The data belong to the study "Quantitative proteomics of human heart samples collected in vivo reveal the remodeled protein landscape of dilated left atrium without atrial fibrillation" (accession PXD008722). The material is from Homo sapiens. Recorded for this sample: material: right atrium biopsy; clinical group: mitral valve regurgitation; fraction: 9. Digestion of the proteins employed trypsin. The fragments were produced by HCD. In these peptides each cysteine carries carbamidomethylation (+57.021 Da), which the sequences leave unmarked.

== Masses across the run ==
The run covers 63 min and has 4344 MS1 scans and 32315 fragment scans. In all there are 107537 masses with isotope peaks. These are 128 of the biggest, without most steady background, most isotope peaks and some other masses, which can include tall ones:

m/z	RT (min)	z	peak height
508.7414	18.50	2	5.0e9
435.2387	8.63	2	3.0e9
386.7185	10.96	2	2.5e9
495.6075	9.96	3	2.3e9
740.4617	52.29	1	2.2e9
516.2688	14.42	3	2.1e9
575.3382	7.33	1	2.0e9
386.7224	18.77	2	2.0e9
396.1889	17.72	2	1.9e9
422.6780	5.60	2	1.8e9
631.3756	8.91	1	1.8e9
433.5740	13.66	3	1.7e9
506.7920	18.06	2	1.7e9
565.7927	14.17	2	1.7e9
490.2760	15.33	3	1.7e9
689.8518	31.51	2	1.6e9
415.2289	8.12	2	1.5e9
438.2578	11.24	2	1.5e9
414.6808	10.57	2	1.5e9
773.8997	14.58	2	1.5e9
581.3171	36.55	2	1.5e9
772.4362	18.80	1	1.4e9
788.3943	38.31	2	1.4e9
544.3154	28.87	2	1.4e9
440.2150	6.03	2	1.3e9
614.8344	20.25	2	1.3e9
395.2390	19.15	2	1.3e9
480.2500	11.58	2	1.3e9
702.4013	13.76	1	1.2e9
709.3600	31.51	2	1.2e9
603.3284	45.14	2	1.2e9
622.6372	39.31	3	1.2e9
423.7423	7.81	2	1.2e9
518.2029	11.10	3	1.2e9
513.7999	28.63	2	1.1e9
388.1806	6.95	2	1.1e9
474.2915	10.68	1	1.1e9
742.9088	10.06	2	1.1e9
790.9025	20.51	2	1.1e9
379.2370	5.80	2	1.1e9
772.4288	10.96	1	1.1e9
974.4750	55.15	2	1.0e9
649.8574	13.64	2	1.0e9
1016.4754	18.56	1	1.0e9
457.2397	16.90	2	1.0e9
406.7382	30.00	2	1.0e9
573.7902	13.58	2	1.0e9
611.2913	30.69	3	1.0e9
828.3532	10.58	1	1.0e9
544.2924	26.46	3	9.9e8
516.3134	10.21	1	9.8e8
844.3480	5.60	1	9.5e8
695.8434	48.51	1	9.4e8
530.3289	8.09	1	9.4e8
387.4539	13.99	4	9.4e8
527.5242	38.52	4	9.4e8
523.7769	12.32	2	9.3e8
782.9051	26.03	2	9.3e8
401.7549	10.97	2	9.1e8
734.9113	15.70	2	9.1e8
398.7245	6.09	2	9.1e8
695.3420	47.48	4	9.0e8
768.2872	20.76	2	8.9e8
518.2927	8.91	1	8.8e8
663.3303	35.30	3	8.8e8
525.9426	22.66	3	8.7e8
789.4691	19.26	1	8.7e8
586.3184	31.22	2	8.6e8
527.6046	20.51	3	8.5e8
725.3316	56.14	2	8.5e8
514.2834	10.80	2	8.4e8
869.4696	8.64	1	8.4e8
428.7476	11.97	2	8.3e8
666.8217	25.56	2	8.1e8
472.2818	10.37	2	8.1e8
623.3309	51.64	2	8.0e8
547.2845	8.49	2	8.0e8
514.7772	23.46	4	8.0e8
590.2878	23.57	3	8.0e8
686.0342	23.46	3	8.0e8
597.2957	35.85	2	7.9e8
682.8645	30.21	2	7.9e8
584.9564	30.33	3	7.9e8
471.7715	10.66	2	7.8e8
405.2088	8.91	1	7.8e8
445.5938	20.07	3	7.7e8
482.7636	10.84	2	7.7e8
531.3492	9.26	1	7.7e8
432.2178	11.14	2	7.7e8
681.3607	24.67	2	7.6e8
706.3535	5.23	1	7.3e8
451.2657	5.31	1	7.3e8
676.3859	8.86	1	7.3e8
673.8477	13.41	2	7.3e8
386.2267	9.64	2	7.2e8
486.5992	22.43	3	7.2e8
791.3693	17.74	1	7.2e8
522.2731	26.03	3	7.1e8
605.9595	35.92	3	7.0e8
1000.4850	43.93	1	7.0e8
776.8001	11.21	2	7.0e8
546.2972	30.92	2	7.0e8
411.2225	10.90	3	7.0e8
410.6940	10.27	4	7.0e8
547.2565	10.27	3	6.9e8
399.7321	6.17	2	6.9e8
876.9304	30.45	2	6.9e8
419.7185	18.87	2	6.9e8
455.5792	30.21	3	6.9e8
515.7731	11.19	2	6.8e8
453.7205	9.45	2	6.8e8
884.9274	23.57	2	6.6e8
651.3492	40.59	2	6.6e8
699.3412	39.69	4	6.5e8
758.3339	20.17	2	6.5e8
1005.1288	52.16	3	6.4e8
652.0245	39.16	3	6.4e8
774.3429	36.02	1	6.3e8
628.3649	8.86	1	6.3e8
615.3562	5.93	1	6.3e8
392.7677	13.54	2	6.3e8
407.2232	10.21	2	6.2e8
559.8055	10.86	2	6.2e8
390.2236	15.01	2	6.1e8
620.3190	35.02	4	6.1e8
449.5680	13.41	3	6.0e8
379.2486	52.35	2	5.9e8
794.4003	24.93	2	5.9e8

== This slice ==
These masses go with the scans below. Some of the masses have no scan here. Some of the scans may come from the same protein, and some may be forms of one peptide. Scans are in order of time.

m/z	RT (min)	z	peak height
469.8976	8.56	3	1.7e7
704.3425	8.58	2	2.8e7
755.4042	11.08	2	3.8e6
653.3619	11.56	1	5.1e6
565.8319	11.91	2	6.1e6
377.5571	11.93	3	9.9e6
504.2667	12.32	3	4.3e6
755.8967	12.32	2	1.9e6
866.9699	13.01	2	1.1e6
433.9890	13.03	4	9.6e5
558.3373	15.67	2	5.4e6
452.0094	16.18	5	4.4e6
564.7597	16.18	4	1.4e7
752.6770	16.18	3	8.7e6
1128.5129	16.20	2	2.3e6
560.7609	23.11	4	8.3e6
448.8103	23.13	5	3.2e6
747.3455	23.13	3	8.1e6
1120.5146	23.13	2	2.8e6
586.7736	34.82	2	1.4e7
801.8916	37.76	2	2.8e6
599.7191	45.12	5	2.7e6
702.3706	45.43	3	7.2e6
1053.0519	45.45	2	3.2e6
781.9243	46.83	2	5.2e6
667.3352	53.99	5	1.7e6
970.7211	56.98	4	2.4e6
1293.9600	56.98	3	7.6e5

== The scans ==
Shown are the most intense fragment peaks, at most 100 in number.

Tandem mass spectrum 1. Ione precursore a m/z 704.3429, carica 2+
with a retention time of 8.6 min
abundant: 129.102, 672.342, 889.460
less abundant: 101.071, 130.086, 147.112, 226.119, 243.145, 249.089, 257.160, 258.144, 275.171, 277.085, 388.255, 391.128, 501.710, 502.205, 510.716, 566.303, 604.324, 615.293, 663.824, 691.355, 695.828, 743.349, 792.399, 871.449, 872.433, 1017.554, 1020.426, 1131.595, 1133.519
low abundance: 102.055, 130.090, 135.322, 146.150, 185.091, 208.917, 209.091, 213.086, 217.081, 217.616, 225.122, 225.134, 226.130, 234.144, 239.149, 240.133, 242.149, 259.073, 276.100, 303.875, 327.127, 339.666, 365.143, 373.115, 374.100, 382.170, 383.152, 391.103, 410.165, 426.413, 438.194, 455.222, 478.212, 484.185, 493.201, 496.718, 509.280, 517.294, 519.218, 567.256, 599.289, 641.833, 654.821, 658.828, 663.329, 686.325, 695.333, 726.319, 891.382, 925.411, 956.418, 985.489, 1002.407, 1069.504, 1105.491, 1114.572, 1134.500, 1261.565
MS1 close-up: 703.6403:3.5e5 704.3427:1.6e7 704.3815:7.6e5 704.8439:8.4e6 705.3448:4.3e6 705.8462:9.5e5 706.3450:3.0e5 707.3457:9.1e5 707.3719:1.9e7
What each peak is:
y1	147.112
y2	275.171
y3	388.255
y4	517.294
y5	604.324
y6	691.355
y7	792.399
y8	889.460
y9	1017.554
y9++	509.280
y10	1131.595
y10++	566.303
b2	277.085
b3	391.128
b4	519.218
b8	891.382
b9	1020.426
b9++	510.716
b10	1133.519
b10++	567.256
b11	1261.565
y1-H2O	129.102
y1-NH3	130.086
y2-H2O	257.160
y2-NH3	258.144
y8-H2O	871.449
y8-NH3	872.433
y10-NH3	1114.572
b2-CH4SO	213.086
b2-H2O	259.073
b3-CH4SO	327.127
b3-H2O	373.115
b3-NH3	374.100
b4-CH4SO	455.222
b9-H2O	1002.407
b9-H2O++	501.710
a2	249.089
precursor-CH4SO++	672.342
precursor-H2O++	695.333
precursor-NH3++	695.828
internal SE	217.081
internal LQ	242.149
internal NK	243.145
internal PTSSEL	615.293
Q immonium	101.071
E immonium	102.055
Matches:
1) M(+15.99)ENKPTSSELQK (0.99)
From: Peptidyl-glycine alpha-amidating monooxygenase (PAM, P19021)

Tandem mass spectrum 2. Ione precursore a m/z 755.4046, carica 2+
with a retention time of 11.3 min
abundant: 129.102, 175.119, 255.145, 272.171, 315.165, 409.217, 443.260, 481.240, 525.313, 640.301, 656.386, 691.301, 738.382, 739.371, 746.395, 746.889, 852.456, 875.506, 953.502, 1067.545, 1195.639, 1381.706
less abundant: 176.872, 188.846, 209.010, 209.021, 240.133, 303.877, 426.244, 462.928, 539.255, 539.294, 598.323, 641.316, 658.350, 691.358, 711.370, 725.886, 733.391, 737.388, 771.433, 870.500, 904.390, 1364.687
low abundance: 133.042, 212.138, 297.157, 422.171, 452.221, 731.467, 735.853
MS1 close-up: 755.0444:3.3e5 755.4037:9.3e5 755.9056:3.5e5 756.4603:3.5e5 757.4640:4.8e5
What each peak is:
y1	175.119
y3	452.221
y4	539.255
y5	640.301
y6	739.371
y7	852.456
y8	953.502
y9	1067.545
y10	1195.639
y10++	598.323
y12	1381.706
y12++	691.358
b3	315.165
b4	443.260
b6	658.350
b7	771.433
b8	870.500
y12-NH3	1364.687
b3-H2O	297.157
b5-H2O	539.294
precursor-H2O++	746.395
precursor-NH3++	746.889
Matches:
1) KGEKNTIVTSYNR (0.99)
From: Aconitate hydratase, mitochondrial (ACO2, Q99798)

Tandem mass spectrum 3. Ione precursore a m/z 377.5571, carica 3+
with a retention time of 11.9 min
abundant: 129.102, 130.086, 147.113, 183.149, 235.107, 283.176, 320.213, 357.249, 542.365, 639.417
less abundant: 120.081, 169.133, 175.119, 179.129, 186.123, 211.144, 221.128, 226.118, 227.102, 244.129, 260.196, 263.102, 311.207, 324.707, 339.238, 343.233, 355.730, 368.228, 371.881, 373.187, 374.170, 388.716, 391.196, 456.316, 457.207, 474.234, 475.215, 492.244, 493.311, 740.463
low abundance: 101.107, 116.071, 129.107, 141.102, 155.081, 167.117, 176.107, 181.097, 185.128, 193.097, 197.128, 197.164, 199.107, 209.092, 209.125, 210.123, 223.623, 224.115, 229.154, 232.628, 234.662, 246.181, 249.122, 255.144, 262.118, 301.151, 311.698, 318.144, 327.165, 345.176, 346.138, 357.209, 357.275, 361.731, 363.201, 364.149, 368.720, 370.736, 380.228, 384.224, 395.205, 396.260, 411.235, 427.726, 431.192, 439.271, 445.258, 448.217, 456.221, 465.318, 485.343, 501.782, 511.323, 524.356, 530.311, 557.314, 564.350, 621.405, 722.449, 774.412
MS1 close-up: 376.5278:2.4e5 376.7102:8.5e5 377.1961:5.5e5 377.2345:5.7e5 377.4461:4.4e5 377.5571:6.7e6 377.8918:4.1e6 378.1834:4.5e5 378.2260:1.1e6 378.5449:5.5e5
What each peak is:
y1	147.113
y2	260.196
y3	357.249
y3++	179.129
y4	485.343
y5	542.365
y6	639.417
y6++	320.213
y7	740.463
y7++	370.736
y9++	501.782
b2	244.129
b3	391.196
b4	492.244
b7	774.412
y1-H2O	129.102
y1-NH3	130.086
y3-H2O	339.238
y4-NH3++	234.662
y6-NH3++	311.698
y7-H2O	722.449
y7-H2O++	361.731
b2-H2O	226.118
b2-NH3	227.102
b3-H2O	373.187
b3-NH3	374.170
b4-H2O	474.234
b4-NH3	475.215
b8-NH3++	427.726
a1	101.107
a3	363.201
precursor-NH3+++	371.881
internal PG	155.081
internal TP-H2O	181.097
internal PL-CO	183.149
internal GK	186.123
internal TP	199.107
internal PL	211.144
internal FT-CO	221.128
internal DF-CO	235.107
internal FT	249.122
internal DF	263.102
internal PGK	283.176
internal DFT-H2O	346.138
internal DFT	364.149
internal PGKP	380.228
internal TPGK	384.224
internal GKPL	396.260
internal PGKPL	493.311
F immonium	120.081
Matches:
1) KDFTPGKPLK (0.99)
From: Aconitate hydratase, mitochondrial (ACO2, Q99798)

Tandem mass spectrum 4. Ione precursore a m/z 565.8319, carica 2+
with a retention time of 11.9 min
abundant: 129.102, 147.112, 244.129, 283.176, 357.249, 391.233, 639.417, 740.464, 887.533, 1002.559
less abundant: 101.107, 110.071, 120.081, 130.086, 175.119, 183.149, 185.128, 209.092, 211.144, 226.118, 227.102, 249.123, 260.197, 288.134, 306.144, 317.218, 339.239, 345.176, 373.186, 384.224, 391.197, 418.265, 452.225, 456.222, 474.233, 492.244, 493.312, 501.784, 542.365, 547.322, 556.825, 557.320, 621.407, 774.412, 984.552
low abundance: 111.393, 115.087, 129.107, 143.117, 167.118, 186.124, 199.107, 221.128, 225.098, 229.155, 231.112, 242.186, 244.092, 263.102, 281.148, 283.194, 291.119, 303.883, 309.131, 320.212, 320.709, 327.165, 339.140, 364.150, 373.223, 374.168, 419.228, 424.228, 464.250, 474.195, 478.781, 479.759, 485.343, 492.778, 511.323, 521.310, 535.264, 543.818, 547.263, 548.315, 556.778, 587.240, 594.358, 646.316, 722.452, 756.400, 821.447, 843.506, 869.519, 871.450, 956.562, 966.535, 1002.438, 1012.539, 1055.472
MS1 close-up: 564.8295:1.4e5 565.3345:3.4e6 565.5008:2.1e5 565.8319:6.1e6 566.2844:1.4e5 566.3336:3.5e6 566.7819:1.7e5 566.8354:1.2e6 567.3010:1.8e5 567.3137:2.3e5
The same neutral mass as scan 3, at another charge and at about the same time. Shared peaks include that scan's y2, y3, y4, y5, y6, y6++, y7 and y9++.
What each peak is:
y1	147.112
y2	260.197
y3	357.249
y4	485.343
y5	542.365
y6	639.417
y6++	320.212
y7	740.464
y8	887.533
y9	1002.559
y9++	501.784
b2	244.129
b3	391.197
b4	492.244
b6	646.316
b7	774.412
b9	984.552
b9++	492.778
y1-H2O	129.102
y1-NH3	130.086
y2-H2O	242.186
y3-H2O	339.239
y7-H2O	722.452
y8-H2O	869.519
b2-H2O	226.118
b2-NH3	227.102
b3-H2O	373.186
b3-NH3	374.168
b4-H2O	474.233
b7-H2O	756.400
b9-H2O	966.535
a1	101.107
a4	464.250
precursor-H2O++	556.825
precursor-NH3++	557.320
internal PL-CO	183.149
internal GK	186.124
internal TP	199.107
internal PL	211.144
internal FT-CO	221.128
internal FT-H2O	231.112
internal FT	249.123
internal DF	263.102
internal PGK	283.176
internal DFT	364.150
internal TPGK	384.224
internal PGKPL	493.312
F immonium	120.081
Matches:
1) KDFTPGKPLK (0.99)
From: Aconitate hydratase, mitochondrial (ACO2, Q99798)

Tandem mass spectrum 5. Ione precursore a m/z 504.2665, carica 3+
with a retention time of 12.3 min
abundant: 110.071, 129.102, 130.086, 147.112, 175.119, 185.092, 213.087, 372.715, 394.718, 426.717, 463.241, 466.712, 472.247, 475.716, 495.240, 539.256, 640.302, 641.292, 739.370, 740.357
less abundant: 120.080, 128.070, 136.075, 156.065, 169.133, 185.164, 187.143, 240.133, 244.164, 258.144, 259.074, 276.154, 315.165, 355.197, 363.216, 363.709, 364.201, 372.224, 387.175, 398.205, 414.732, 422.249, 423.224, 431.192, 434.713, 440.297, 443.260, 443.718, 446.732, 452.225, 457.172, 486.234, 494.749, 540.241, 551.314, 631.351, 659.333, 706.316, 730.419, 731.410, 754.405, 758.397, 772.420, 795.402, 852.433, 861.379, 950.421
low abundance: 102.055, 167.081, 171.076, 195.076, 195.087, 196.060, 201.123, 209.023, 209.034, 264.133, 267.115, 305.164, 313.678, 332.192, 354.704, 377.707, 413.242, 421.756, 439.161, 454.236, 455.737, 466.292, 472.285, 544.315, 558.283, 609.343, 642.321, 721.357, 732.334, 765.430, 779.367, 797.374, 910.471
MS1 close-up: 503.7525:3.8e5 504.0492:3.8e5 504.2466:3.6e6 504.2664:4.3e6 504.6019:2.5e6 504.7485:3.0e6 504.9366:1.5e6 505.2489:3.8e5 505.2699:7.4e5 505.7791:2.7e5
Relative to scan 2, this peptide measures about 0.98 Da heavier. Recurring here: that scan's b3, b4, y1, y3, y4, y5 and y6. Moved by the same mass: that scan's b6 to 659.333, b7 to 772.420.
What each peak is:
y1	175.119
y3	452.225
y4	539.256
y5	640.302
y6	739.370
b3	315.165
b4	443.260
b5	558.283
b6	659.333
b7	772.420
y6-H2O	721.357
b7-H2O	754.405
b7-H2O++	377.707
E immonium	102.055
Y immonium	136.075
Matches:
1) KGEKN(+0.98)TIVTSYNR (0.98)
From: Aconitate hydratase, mitochondrial (ACO2, Q99798)

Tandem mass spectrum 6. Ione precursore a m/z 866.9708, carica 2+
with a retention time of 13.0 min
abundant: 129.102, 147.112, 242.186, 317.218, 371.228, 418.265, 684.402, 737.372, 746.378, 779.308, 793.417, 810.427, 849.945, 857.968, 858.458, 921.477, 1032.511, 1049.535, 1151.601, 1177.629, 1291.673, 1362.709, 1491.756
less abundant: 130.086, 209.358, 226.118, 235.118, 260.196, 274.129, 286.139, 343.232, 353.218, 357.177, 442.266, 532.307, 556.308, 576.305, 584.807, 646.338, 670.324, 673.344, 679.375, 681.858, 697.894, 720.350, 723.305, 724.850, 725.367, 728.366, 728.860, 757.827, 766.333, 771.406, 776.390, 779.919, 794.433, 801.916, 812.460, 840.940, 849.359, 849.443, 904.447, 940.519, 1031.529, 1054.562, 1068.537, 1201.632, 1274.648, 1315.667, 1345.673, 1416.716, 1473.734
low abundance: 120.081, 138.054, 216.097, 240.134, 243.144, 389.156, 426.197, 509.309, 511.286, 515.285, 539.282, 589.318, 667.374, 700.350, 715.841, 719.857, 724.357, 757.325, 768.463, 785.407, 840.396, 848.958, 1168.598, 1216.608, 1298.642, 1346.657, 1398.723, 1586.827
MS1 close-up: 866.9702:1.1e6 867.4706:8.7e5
What each peak is:
y1	147.112
y2	260.196
y3	317.218
y4	418.265
y5	532.307
y6	679.375
y7	793.417
y8	921.477
y9	1049.535
y10	1177.629
y10++	589.318
y11	1291.673
y11++	646.338
y12	1362.709
y12++	681.858
y13	1491.756
y13++	746.378
y14++	810.427
b2	242.186
b3	371.228
b4	442.266
b5	556.308
b6	684.402
b7	812.460
b8	940.519
b9	1054.562
b10	1201.632
b11	1315.667
b12	1416.716
b13	1473.734
b13++	737.372
b14	1586.827
y1-H2O	129.102
y1-NH3	130.086
y5-NH3	515.285
y7-NH3	776.390
y8-NH3	904.447
y9-H2O	1031.529
y9-NH3	1032.511
y11-NH3	1274.648
y12-NH3	1345.673
y12-NH3++	673.344
y14-NH3++	801.916
b3-H2O	353.218
b5-NH3	539.282
b6-NH3	667.374
b11-NH3	1298.642
b12-NH3++	700.350
b13-H2O++	728.366
b13-NH3++	728.860
b14-NH3++	785.407
a3	343.232
precursor-H2O++	857.968
precursor-NH3++	858.458
internal NT	216.097
internal NK	243.144
F immonium	120.081
Matches:
1) LKEANKQQNFNTGIK (0.99)
From: Spectrin alpha chain, non-erythrocytic 1 (SPTAN1, Q13813)

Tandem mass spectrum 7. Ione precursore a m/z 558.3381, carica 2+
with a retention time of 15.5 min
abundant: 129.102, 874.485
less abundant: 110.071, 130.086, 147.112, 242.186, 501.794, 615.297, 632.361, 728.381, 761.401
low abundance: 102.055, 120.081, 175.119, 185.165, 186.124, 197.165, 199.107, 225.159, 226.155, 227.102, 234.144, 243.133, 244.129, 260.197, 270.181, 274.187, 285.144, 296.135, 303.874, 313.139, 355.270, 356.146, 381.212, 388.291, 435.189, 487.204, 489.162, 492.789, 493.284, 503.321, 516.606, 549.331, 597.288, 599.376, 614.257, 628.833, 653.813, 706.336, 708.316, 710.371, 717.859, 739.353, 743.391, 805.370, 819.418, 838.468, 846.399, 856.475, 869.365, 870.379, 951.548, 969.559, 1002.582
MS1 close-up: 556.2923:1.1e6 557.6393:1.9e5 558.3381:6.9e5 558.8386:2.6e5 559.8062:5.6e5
What each peak is:
y1	147.112
y2	260.197
y3	388.291
y4	503.321
y5	632.361
y6	761.401
y7	874.485
y8	1002.582
y8++	501.794
b2	242.186
b3	355.270
b6	728.381
b7	856.475
b8	969.559
y1-H2O	129.102
y1-NH3	130.086
y6-H2O	743.391
y8-H2O++	492.789
y8-NH3++	493.284
b2-NH3	225.159
b4-NH3++	234.144
b6-H2O	710.371
b7-H2O	838.468
b8-H2O	951.548
precursor-H2O++	549.331
internal IE	243.133
internal DK	244.129
internal IEED	487.204
E immonium	102.055
Matches:
1) LKIEEDKLK (0.99)
From: Palmdelphin (PALMD, Q9NP74)

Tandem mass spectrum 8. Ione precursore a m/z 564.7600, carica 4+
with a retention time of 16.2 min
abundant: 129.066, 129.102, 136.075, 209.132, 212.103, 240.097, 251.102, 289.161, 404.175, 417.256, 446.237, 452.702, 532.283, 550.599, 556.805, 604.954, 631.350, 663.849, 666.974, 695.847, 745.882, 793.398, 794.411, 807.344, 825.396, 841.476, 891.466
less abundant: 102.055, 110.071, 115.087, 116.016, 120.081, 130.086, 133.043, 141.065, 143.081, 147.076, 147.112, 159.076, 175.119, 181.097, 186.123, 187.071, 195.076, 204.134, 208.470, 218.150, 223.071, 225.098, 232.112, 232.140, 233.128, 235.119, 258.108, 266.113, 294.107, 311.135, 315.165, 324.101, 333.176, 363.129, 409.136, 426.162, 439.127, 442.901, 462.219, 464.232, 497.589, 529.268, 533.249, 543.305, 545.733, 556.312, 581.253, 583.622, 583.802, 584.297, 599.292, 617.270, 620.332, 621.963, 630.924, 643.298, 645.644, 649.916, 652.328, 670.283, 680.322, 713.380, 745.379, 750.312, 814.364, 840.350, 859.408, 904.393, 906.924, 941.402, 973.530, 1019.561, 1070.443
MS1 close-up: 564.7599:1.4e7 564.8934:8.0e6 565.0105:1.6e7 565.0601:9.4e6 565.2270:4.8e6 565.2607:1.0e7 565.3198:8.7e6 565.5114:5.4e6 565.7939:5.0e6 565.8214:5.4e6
What each peak is:
y1	175.119
y2	232.140
y4	417.256
y4++	209.132
y5	532.283
y6	631.350
y7	794.411
y8	891.466
y8++	446.237
y9	1019.561
y10++	583.802
y11++	652.328
y12++	695.847
y12+++	464.232
y13++	745.379
y14++	825.396
y14+++	550.599
y15++	906.924
y15+++	604.954
y16+++	643.298
y17+++	666.974
b2	258.108
y11-CH4SO++	620.332
y12-CH4SO++	663.849
y13-CH4SO++	713.380
y14-CH4SO++	793.398
b2-H2O	240.097
b3-H2O	311.135
b4-H2O	426.162
a1	102.055
internal DYC	439.127
H immonium	110.071
C(cam) immonium	133.043
Y immonium	136.075
y13++ iso1	745.882
Matches:
1) EQADYCVSHM(+15.99)KPYVDGKGR (0.99)
From: Spectrin alpha chain, non-erythrocytic 1 (SPTAN1, Q13813)

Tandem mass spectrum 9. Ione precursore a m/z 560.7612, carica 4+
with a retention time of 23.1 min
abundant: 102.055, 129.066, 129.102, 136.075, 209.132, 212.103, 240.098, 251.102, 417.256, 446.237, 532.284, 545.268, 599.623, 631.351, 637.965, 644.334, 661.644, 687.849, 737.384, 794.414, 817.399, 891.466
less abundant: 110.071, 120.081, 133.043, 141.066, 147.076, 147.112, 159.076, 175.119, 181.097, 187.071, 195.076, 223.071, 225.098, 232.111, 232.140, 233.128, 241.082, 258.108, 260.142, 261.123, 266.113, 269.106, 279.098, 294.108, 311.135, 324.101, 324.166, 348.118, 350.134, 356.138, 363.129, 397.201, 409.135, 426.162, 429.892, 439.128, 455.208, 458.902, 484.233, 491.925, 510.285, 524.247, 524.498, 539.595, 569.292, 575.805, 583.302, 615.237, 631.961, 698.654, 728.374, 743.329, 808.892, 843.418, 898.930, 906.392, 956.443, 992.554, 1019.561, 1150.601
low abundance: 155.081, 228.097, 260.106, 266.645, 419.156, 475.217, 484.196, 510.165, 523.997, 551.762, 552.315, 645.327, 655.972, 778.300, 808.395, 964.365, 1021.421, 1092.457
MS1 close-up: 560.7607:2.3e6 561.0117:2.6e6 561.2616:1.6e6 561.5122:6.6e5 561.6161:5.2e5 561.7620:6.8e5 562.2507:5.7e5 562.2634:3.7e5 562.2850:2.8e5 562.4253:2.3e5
Relative to scan 8, this peptide measures about 16.00 Da lighter. Shared peaks include scan 8's y4, y4++, y5, y6, y7, y8, y8++ and y9. Moved by the same mass, divided by the ion's charge: that scan's y10++ to 575.805, y11++ to 644.334, y12++ to 687.849, y12+++ to 458.902, y13++ to 737.384.
What each peak is:
y1	175.119
y2	232.140
y4	417.256
y4++	209.132
y5	532.284
y5++	266.645
y6	631.351
y7	794.414
y8	891.466
y8++	446.237
y9	1019.561
y9++	510.285
y10	1150.601
y10++	575.805
y11++	644.334
y11+++	429.892
y12++	687.849
y12+++	458.902
y13++	737.384
y13+++	491.925
y14++	817.399
y14+++	545.268
y15++	898.930
y15+++	599.623
y16++	956.443
y16+++	637.965
y17+++	661.644
b2	258.108
y13-H2O++	728.374
y14-H2O++	808.395
y14-NH3++	808.892
b2-H2O	240.098
b2-NH3	241.082
b3-H2O	311.135
b4-H2O	426.162
a1	102.055
internal AD-CO	159.076
internal AD	187.071
internal SH	225.098
internal CV-CO	232.111
internal PY-CO	233.128
internal DY-CO	251.102
internal CV	260.106
internal MK	260.142
internal PY	261.123
internal HM	269.106
internal DY	279.098
internal YC	324.101
internal VSH	324.166
internal ADY	350.134
internal SHM	356.138
internal HMK	397.201
internal DYC	439.128
internal VSHM	455.208
internal PYVD	475.217
internal CVSH	484.196
internal SHMK	484.233
internal ADYC	510.165
H immonium	110.071
C(cam) immonium	133.043
Y immonium	136.075
Matches:
1) EQADYCVSHMKPYVDGKGR (0.99)
From: Spectrin alpha chain, non-erythrocytic 1 (SPTAN1, Q13813)

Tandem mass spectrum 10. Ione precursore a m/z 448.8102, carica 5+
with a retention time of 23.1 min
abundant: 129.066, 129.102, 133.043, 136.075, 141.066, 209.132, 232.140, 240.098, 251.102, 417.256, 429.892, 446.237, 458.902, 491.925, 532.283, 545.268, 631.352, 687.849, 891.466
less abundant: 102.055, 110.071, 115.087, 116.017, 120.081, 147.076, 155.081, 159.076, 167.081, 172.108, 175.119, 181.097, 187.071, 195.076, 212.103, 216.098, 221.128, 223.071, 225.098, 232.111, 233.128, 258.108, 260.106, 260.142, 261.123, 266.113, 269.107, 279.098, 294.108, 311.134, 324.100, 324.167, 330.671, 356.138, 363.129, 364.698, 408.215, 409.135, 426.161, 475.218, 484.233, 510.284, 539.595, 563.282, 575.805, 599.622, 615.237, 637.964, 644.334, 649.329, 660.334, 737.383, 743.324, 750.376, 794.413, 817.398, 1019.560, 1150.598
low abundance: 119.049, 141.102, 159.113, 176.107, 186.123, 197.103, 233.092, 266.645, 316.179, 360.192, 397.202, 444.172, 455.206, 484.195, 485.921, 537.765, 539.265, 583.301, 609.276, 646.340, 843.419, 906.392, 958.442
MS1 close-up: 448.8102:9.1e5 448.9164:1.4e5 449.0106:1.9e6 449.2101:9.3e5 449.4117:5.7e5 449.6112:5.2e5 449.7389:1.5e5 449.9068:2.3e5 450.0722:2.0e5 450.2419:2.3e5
Same neutral mass as scan 9, at another charge and at about the same time. Shared peaks include that scan's y12++, y12+++, y13++, y13+++, y14++, y14+++, y15+++ and y16+++.
What each peak is:
y1	175.119
y2	232.140
y4	417.256
y4++	209.132
y5	532.283
y5++	266.645
y6	631.352
y6++	316.179
y7	794.413
y8	891.466
y8++	446.237
y9	1019.560
y9++	510.284
y10	1150.598
y10++	575.805
y11++	644.334
y11+++	429.892
y12++	687.849
y12+++	458.902
y13++	737.383
y13+++	491.925
y14++	817.398
y14+++	545.268
y15+++	599.622
y16+++	637.964
b2	258.108
b4	444.172
y3-NH3++	172.108
b2-H2O	240.098
b3-H2O	311.134
b4-H2O	426.161
a1	102.055
internal AD-CO	159.076
internal GK	186.123
internal AD	187.071
internal SH-CO	197.103
internal SH	225.098
internal CV-CO	232.111
internal PY-CO	233.128
internal DY-CO	251.102
internal CV	260.106
internal MK	260.142
internal PY	261.123
internal HM	269.107
internal DY	279.098
internal YC	324.100
internal VSH	324.167
internal SHM	356.138
internal PYV	360.192
internal HMK	397.202
internal VSHM	455.206
internal PYVD	475.218
internal CVSH	484.195
internal SHMK	484.233
internal PYVDGK	660.334
H immonium	110.071
C(cam) immonium	133.043
Y immonium	136.075
Matches:
1) EQADYCVSHMKPYVDGKGR (0.99)
From: Spectrin alpha chain, non-erythrocytic 1 (SPTAN1, Q13813)

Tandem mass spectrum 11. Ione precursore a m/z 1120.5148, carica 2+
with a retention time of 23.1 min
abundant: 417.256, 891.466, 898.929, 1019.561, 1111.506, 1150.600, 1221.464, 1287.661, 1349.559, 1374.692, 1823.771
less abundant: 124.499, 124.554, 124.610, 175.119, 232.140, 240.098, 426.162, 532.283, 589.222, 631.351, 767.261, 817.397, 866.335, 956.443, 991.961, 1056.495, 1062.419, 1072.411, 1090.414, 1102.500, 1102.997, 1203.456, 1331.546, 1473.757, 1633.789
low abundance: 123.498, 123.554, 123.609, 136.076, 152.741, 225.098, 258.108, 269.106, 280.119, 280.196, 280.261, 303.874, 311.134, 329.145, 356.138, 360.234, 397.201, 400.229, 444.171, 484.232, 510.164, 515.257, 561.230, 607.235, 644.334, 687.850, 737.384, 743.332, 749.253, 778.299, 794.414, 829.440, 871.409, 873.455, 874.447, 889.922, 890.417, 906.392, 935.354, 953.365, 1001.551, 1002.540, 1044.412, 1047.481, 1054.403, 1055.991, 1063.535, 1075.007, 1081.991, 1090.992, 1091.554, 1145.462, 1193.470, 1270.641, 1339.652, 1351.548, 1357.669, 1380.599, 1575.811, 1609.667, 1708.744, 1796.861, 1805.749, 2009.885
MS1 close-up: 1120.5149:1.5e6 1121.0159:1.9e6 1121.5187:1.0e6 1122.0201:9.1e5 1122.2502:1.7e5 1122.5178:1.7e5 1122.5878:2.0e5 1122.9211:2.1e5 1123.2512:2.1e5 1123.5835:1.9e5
Same neutral mass as scan 10, in a different charge state and at about the same time. Shared peaks include scan 10's y7, y8, y9, y10, y11++, y12++, y13++ and y14++.
What each peak is:
y1	175.119
y2	232.140
y3	360.234
y4	417.256
y5	532.283
y6	631.351
y7	794.414
y8	891.466
y9	1019.561
y10	1150.600
y11	1287.661
y11++	644.334
y12	1374.692
y12++	687.850
y13	1473.757
y13++	737.384
y14	1633.789
y14++	817.397
y15	1796.861
y15++	898.929
y16++	956.443
y17++	991.961
y18++	1055.991
b2	258.108
b3	329.145
b4	444.171
b5	607.235
b6	767.261
b7	866.335
b8	953.365
b9	1090.414
b10	1221.464
b11	1349.559
b13	1609.667
b14	1708.744
b15	1823.771
y4-NH3	400.229
y5-NH3	515.257
y8-H2O	873.455
y8-NH3	874.447
y9-H2O	1001.551
y9-NH3	1002.540
y11-NH3	1270.641
y12-NH3	1357.669
y15-H2O++	889.922
y15-NH3++	890.417
y18-NH3++	1047.481
b2-H2O	240.098
b3-H2O	311.134
b4-H2O	426.162
b5-H2O	589.222
b6-H2O	749.253
b8-H2O	935.354
b9-H2O	1072.411
b10-H2O	1203.456
b11-H2O	1331.546
b15-H2O	1805.749
a10	1193.470
precursor-H2O++	1111.506
internal SH	225.098
internal HM	269.106
internal SHM	356.138
internal HMK	397.201
internal SHMK	484.232
internal ADYC	510.164
Y immonium	136.076
y18++ iso1	1056.495
Matches:
1) EQADYCVSHMKPYVDGKGR (0.99)
From: Spectrin alpha chain, non-erythrocytic 1 (SPTAN1, Q13813)

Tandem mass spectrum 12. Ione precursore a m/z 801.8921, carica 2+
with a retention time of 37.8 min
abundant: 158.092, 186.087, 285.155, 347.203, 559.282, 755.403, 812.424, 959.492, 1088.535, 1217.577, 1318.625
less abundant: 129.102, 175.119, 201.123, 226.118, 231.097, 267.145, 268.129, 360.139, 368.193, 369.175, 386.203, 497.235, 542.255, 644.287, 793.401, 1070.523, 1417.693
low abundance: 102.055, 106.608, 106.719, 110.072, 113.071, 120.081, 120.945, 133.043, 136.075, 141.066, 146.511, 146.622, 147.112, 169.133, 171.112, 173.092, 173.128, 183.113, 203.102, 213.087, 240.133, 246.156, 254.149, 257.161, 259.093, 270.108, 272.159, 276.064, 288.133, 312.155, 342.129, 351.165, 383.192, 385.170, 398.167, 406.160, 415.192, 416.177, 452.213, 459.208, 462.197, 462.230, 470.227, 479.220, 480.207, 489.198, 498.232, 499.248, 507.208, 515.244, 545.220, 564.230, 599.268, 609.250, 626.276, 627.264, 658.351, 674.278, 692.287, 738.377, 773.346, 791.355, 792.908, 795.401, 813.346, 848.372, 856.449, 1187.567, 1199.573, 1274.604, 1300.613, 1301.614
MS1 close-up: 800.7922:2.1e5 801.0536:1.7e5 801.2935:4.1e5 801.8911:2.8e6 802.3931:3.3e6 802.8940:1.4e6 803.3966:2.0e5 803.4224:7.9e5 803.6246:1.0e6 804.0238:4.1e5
What each peak is:
y1	175.119
y2	246.156
y3	347.203
y4	462.230
y5	559.282
y6	658.351
y7	755.403
y8	812.424
y9	959.492
y10	1088.535
y11	1217.577
y12	1318.625
y13	1417.693
b2	186.087
b3	285.155
b4	386.203
b5	515.244
b6	644.287
b7	791.355
b8	848.372
y5-NH3	542.255
y7-NH3	738.377
y8-NH3	795.401
y10-H2O	1070.523
y11-H2O	1199.573
y12-H2O	1300.613
b3-H2O	267.145
b3-NH3	268.129
b4-H2O	368.193
b4-NH3	369.175
b5-H2O	497.235
b6-H2O	626.276
b6-NH3	627.264
b7-H2O	773.346
a2	158.092
a3	257.161
internal AV	171.112
internal TA	173.092
internal VT-CO	173.128
internal VT-H2O	183.113
internal VT	201.123
internal TQ(+0.98)-CO	203.102
internal PD	213.087
internal TQ(+0.98)	231.097
internal GPV	254.149
internal Q(+0.98)E	259.093
internal AVT	272.159
internal VPD	312.155
internal TQ(+0.98)E-H2O	342.129
internal TQ(+0.98)E	360.139
internal PDTA	385.170
internal Q(+0.98)EF	406.160
internal VTQ(+0.98)E	459.208
internal TQ(+0.98)EF	507.208
E immonium	102.055
F immonium	120.081
y12-H2O iso1	1301.614
Matches:
1) NAVTQ(+0.98)EFGPVPDTAR (0.99)
From: Aconitate hydratase, mitochondrial (ACO2, Q99798)

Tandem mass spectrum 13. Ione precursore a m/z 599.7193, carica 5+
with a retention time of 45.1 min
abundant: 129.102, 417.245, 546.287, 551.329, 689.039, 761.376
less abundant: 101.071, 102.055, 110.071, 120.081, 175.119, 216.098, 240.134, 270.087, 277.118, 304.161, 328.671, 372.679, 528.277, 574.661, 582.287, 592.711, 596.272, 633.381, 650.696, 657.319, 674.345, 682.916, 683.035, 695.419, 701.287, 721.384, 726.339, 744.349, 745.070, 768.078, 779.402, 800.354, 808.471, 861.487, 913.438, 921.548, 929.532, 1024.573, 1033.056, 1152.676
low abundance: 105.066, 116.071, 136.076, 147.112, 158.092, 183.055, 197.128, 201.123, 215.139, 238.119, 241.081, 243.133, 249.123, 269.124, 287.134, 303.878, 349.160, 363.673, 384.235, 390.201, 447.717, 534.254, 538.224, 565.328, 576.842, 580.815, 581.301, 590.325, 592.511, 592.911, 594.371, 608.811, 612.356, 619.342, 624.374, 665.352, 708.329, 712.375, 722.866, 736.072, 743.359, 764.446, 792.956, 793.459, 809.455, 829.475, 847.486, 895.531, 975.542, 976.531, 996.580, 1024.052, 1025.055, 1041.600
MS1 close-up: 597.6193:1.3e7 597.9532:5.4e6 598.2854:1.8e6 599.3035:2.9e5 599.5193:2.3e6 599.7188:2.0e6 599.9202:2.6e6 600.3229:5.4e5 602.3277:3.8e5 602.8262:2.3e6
What each peak is:
y1	175.119
y2	304.161
y3	417.245
y4	546.287
y5	674.345
y6	761.376
b3	384.235
b5	594.371
b6	695.419
b8	895.531
b9	1024.573
b10	1152.676
b10++	576.842
b11++	633.381
b12++	682.916
b13++	764.446
b14++	792.956
b15++	861.487
b15+++	574.661
b16+++	612.356
b17++	975.542
b17+++	650.696
b18++	1033.056
b18+++	689.039
b19+++	721.384
b20+++	745.070
y1-NH3	158.092
y2-NH3	287.134
y4-H2O	528.277
y5-NH3	657.319
y5-H2O++	328.671
y6-H2O	743.359
y6-NH3	744.349
y6-NH3++	372.679
b11-H2O++	624.374
b18-H2O++	1024.052
a9	996.580
internal LT-H2O	197.128
internal LS	201.123
internal LT	215.139
internal SQ	216.098
internal EI	243.133
Q immonium	101.071
E immonium	102.055
H immonium	110.071
Y immonium	136.076
b14++ iso1	793.459
Matches:
1) LNRPLTLSEKIVYGHLDDPASQEIER picked at isotope +1 (0.99)
From: Aconitate hydratase, mitochondrial (ACO2, Q99798)

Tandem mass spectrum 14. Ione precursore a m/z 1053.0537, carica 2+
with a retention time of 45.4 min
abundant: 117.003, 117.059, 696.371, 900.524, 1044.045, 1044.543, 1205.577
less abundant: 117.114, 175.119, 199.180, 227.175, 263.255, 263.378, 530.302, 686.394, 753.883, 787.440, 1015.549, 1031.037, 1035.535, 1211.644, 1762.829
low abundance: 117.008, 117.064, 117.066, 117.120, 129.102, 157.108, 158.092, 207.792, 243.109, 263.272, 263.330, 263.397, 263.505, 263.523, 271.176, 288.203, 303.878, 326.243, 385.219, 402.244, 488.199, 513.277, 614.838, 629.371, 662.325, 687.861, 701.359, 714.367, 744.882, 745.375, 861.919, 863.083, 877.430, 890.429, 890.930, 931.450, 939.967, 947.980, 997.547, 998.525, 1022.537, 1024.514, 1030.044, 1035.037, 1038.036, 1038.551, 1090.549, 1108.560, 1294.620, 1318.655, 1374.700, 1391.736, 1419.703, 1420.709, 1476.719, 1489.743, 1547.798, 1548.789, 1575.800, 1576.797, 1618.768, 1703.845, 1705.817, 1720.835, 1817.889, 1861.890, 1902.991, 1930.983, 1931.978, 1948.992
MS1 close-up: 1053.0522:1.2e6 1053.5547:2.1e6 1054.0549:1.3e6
What each peak is:
y1	175.119
y2	288.203
y3	402.244
y4	530.302
y5	629.371
y6	686.394
y7	787.440
y8	900.524
y9	1015.549
y11++	614.838
y12	1391.736
y12++	696.371
y13++	753.883
y15++	861.919
y16++	890.429
y17++	939.967
b2	227.175
b3	326.243
b7	714.367
b8	877.430
b10	1090.549
b11	1205.577
b12	1318.655
b13	1419.703
b14	1476.719
b15	1575.800
b16	1703.845
b17	1817.889
b18	1930.983
y1-H2O	157.108
y1-NH3	158.092
y2-NH3	271.176
y3-NH3	385.219
y4-NH3	513.277
y9-H2O	997.547
y9-NH3	998.525
y11-NH3	1211.644
y12-NH3	1374.700
y12-NH3++	687.861
y13-NH3	1489.743
y13-H2O++	744.882
y13-NH3++	745.375
y14-NH3	1618.768
y15-NH3	1705.817
y16-NH3	1762.829
y17-NH3	1861.890
y17-NH3++	931.450
b13-H2O++	701.359
a2	199.180
a15	1547.798
a18	1902.991
precursor-H2O++	1044.045
precursor-NH3++	1044.543
internal QN	243.109
y16++ iso1	890.930
b13 iso1	1420.709
a15 iso1	1548.789
b15 iso1	1576.797
b18 iso1	1931.978
Matches:
1) LLVGSEDYGRDLTGVQNLR (0.99)
From: Spectrin alpha chain, non-erythrocytic 1 (SPTAN1, Q13813)

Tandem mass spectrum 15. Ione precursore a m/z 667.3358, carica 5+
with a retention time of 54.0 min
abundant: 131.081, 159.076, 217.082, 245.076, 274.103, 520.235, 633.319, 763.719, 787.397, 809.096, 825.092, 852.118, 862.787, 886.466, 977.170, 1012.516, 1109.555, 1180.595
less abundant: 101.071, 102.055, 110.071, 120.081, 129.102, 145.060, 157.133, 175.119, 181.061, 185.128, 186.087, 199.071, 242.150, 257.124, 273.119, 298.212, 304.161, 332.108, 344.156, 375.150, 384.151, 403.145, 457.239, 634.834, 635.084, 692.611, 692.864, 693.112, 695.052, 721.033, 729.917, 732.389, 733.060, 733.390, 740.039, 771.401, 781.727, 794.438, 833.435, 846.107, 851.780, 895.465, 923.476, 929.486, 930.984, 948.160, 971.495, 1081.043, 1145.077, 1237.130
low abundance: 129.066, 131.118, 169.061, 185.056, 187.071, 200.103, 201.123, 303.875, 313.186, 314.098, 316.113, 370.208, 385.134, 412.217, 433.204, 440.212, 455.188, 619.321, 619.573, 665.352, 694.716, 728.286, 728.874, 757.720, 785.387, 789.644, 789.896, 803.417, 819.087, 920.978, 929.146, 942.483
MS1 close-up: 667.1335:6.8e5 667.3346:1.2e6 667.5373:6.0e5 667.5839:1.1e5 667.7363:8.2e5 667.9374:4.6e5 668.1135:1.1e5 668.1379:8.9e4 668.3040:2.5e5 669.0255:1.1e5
What each peak is:
y1	175.119
y2	304.161
y3	433.204
y4	520.235
y5	633.319
y6	732.389
y7	833.435
y12++	729.917
y13++	794.438
y15++	895.465
y16++	930.984
y17++	1012.516
y18++	1081.043
y18+++	721.033
y19++	1109.555
y19+++	740.039
y20++	1145.077
y20+++	763.719
y21++	1180.595
y21+++	787.397
y22++	1237.130
y22+++	825.092
y23+++	862.787
y24+++	886.466
y25+++	929.146
y26+++	948.160
y27+++	977.170
b2	159.076
b3	274.103
b4	403.145
y8-NH3	929.486
b4-H2O	385.134
b8-H2O	728.286
a2	131.081
a4	375.150
internal AG	129.066
internal SG	145.060
internal AL-CO	157.133
internal AL	185.128
internal GQ	186.087
internal AD	187.071
internal ES-H2O	199.071
internal QA	200.103
internal TV	201.123
internal ES	217.082
internal DE	245.076
internal GQA	257.124
internal SGQ	273.119
internal ALL	298.212
internal QAL	313.186
internal DES-H2O	314.098
internal ADE	316.113
internal DES	332.108
internal SGQA	344.156
internal GQAL	370.208
Q immonium	101.071
E immonium	102.055
H immonium	110.071
y6 iso1	733.390
Matches:
1) SADESGQALLAAGHYASDEVREKLTVLSEER picked at isotope +1 (0.99)
From: Spectrin alpha chain, non-erythrocytic 1 (SPTAN1, Q13813)

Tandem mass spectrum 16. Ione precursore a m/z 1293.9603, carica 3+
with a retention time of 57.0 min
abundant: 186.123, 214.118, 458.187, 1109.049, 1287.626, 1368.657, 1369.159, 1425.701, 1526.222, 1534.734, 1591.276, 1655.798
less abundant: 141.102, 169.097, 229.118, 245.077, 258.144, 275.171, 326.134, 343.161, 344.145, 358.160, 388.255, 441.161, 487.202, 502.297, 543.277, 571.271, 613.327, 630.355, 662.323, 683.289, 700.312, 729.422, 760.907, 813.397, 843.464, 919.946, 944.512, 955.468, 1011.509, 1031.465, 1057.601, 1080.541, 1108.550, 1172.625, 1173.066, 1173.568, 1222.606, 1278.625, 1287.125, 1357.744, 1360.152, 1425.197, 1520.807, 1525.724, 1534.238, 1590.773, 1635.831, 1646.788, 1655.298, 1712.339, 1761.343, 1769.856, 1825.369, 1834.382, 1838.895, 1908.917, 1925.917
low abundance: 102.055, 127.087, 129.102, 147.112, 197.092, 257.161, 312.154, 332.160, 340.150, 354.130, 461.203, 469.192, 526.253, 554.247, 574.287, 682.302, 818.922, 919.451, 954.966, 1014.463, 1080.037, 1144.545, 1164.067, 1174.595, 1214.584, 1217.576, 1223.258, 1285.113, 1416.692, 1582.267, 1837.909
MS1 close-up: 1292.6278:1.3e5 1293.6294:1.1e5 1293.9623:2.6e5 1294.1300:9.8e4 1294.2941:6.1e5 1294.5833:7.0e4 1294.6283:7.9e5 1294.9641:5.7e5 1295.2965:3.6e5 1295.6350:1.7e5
What each peak is:
y1	147.112
y2	275.171
y3	388.255
y4	502.297
y5	630.355
y6	729.422
y7	843.464
y8	944.512
y9	1057.601
y10	1172.625
y12	1357.744
y13	1520.807
y13++	760.907
y14	1635.831
y16++	919.451
y17	1908.917
y17++	954.966
y18++	1011.509
y19++	1080.037
y20++	1108.550
y21++	1173.066
y22++	1222.606
y23++	1287.125
y24++	1368.657
y25++	1425.197
y26++	1534.238
y27++	1590.773
y28++	1655.298
b2	214.118
b3	343.161
b4	458.187
b5	571.271
b6	700.312
b7	813.397
b8	1031.465
b9	1144.545
y1-H2O	129.102
y2-H2O	257.161
y2-NH3	258.144
y5-NH3	613.327
y21-H2O++	1164.067
y24-NH3++	1360.152
y25-NH3++	1416.692
y26-NH3++	1525.724
y27-NH3++	1582.267
y31-NH3++	1825.369
b2-NH3	197.092
b3-NH3	326.134
b4-NH3	441.161
b5-NH3	554.247
b6-H2O	682.302
b6-NH3	683.289
a2	186.123
a5	543.277
internal VE	229.118
internal ED	245.077
internal LW(+31.99)	332.160
internal EDI-H2O	340.150
internal VED	344.145
internal EDI	358.160
internal ELW(+31.99)	461.203
internal EDIE	487.202
internal IELW(+31.99)	574.287
E immonium	102.055
y16++ iso1	919.946
y17++ iso1	955.468
y19++ iso1	1080.541
y20++ iso1	1109.049
y21++ iso1	1173.568
y23++ iso1	1287.626
y24++ iso1	1369.159
y25++ iso1	1425.701
y26-NH3++ iso1	1526.222
y27++ iso1	1591.276
Matches:
1) NVEDIELW(+31.99)LYEVEGHLASDDYGKDLTNVQNLQK (0.90)
From: Spectrin alpha chain, non-erythrocytic 1 (SPTAN1, Q13813)

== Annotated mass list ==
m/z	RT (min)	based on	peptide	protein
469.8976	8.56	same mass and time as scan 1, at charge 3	M(+15.99)ENKPTSSELQK	PAM
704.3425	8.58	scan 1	M(+15.99)ENKPTSSELQK	PAM
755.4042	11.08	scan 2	KGEKNTIVTSYNR	ACO2
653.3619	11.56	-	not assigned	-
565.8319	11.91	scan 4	KDFTPGKPLK	ACO2
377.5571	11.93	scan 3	KDFTPGKPLK	ACO2
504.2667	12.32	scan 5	KGEKN(+0.98)TIVTSYNR	ACO2
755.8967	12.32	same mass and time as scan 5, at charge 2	KGEKN(+0.98)TIVTSYNR	ACO2
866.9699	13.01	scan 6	LKEANKQQNFNTGIK	SPTAN1
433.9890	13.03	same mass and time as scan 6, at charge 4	LKEANKQQNFNTGIK	SPTAN1
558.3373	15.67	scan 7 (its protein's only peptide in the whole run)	LKIEEDKLK	PALMD (rests on one peptide)
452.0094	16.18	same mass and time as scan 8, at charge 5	EQADYCVSHM(+15.99)KPYVDGKGR	SPTAN1
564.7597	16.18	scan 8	EQADYCVSHM(+15.99)KPYVDGKGR	SPTAN1
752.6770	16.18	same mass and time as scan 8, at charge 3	EQADYCVSHM(+15.99)KPYVDGKGR	SPTAN1
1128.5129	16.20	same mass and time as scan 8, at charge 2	EQADYCVSHM(+15.99)KPYVDGKGR	SPTAN1
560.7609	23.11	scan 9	EQADYCVSHMKPYVDGKGR	SPTAN1
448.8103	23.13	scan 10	EQADYCVSHMKPYVDGKGR	SPTAN1
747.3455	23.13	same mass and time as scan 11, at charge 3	EQADYCVSHMKPYVDGKGR	SPTAN1
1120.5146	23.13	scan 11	EQADYCVSHMKPYVDGKGR	SPTAN1
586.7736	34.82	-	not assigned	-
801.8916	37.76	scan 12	NAVTQ(+0.98)EFGPVPDTAR	ACO2
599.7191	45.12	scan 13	LNRPLTLSEKIVYGHLDDPASQEIER picked at isotope +1	ACO2
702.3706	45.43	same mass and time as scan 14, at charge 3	LLVGSEDYGRDLTGVQNLR	SPTAN1
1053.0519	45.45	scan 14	LLVGSEDYGRDLTGVQNLR	SPTAN1
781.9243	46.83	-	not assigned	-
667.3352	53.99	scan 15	SADESGQALLAAGHYASDEVREKLTVLSEER picked at isotope +1	SPTAN1
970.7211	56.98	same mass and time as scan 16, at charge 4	NVEDIELW(+31.99)LYEVEGHLASDDYGKDLTNVQNLQK	SPTAN1
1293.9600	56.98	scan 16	NVEDIELW(+31.99)LYEVEGHLASDDYGKDLTNVQNLQK	SPTAN1

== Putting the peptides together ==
- Scans 2, 3, 4, 5, 12 and 13: 4 peptides of Aconitate hydratase, mitochondrial (ACO2, Q99798). These scans cover residues 59-84, 462-474, 634-648 and 730-739 of its 780 residues.
- Scans 6, 8, 9, 10, 11, 14, 15 and 16: 5 peptides of Spectrin alpha chain, non-erythrocytic 1 (SPTAN1, Q13813). These scans cover residues 419-449, 686-718, 1654-1668, 1785-1803 and 2436-2454 of its 2472 residues.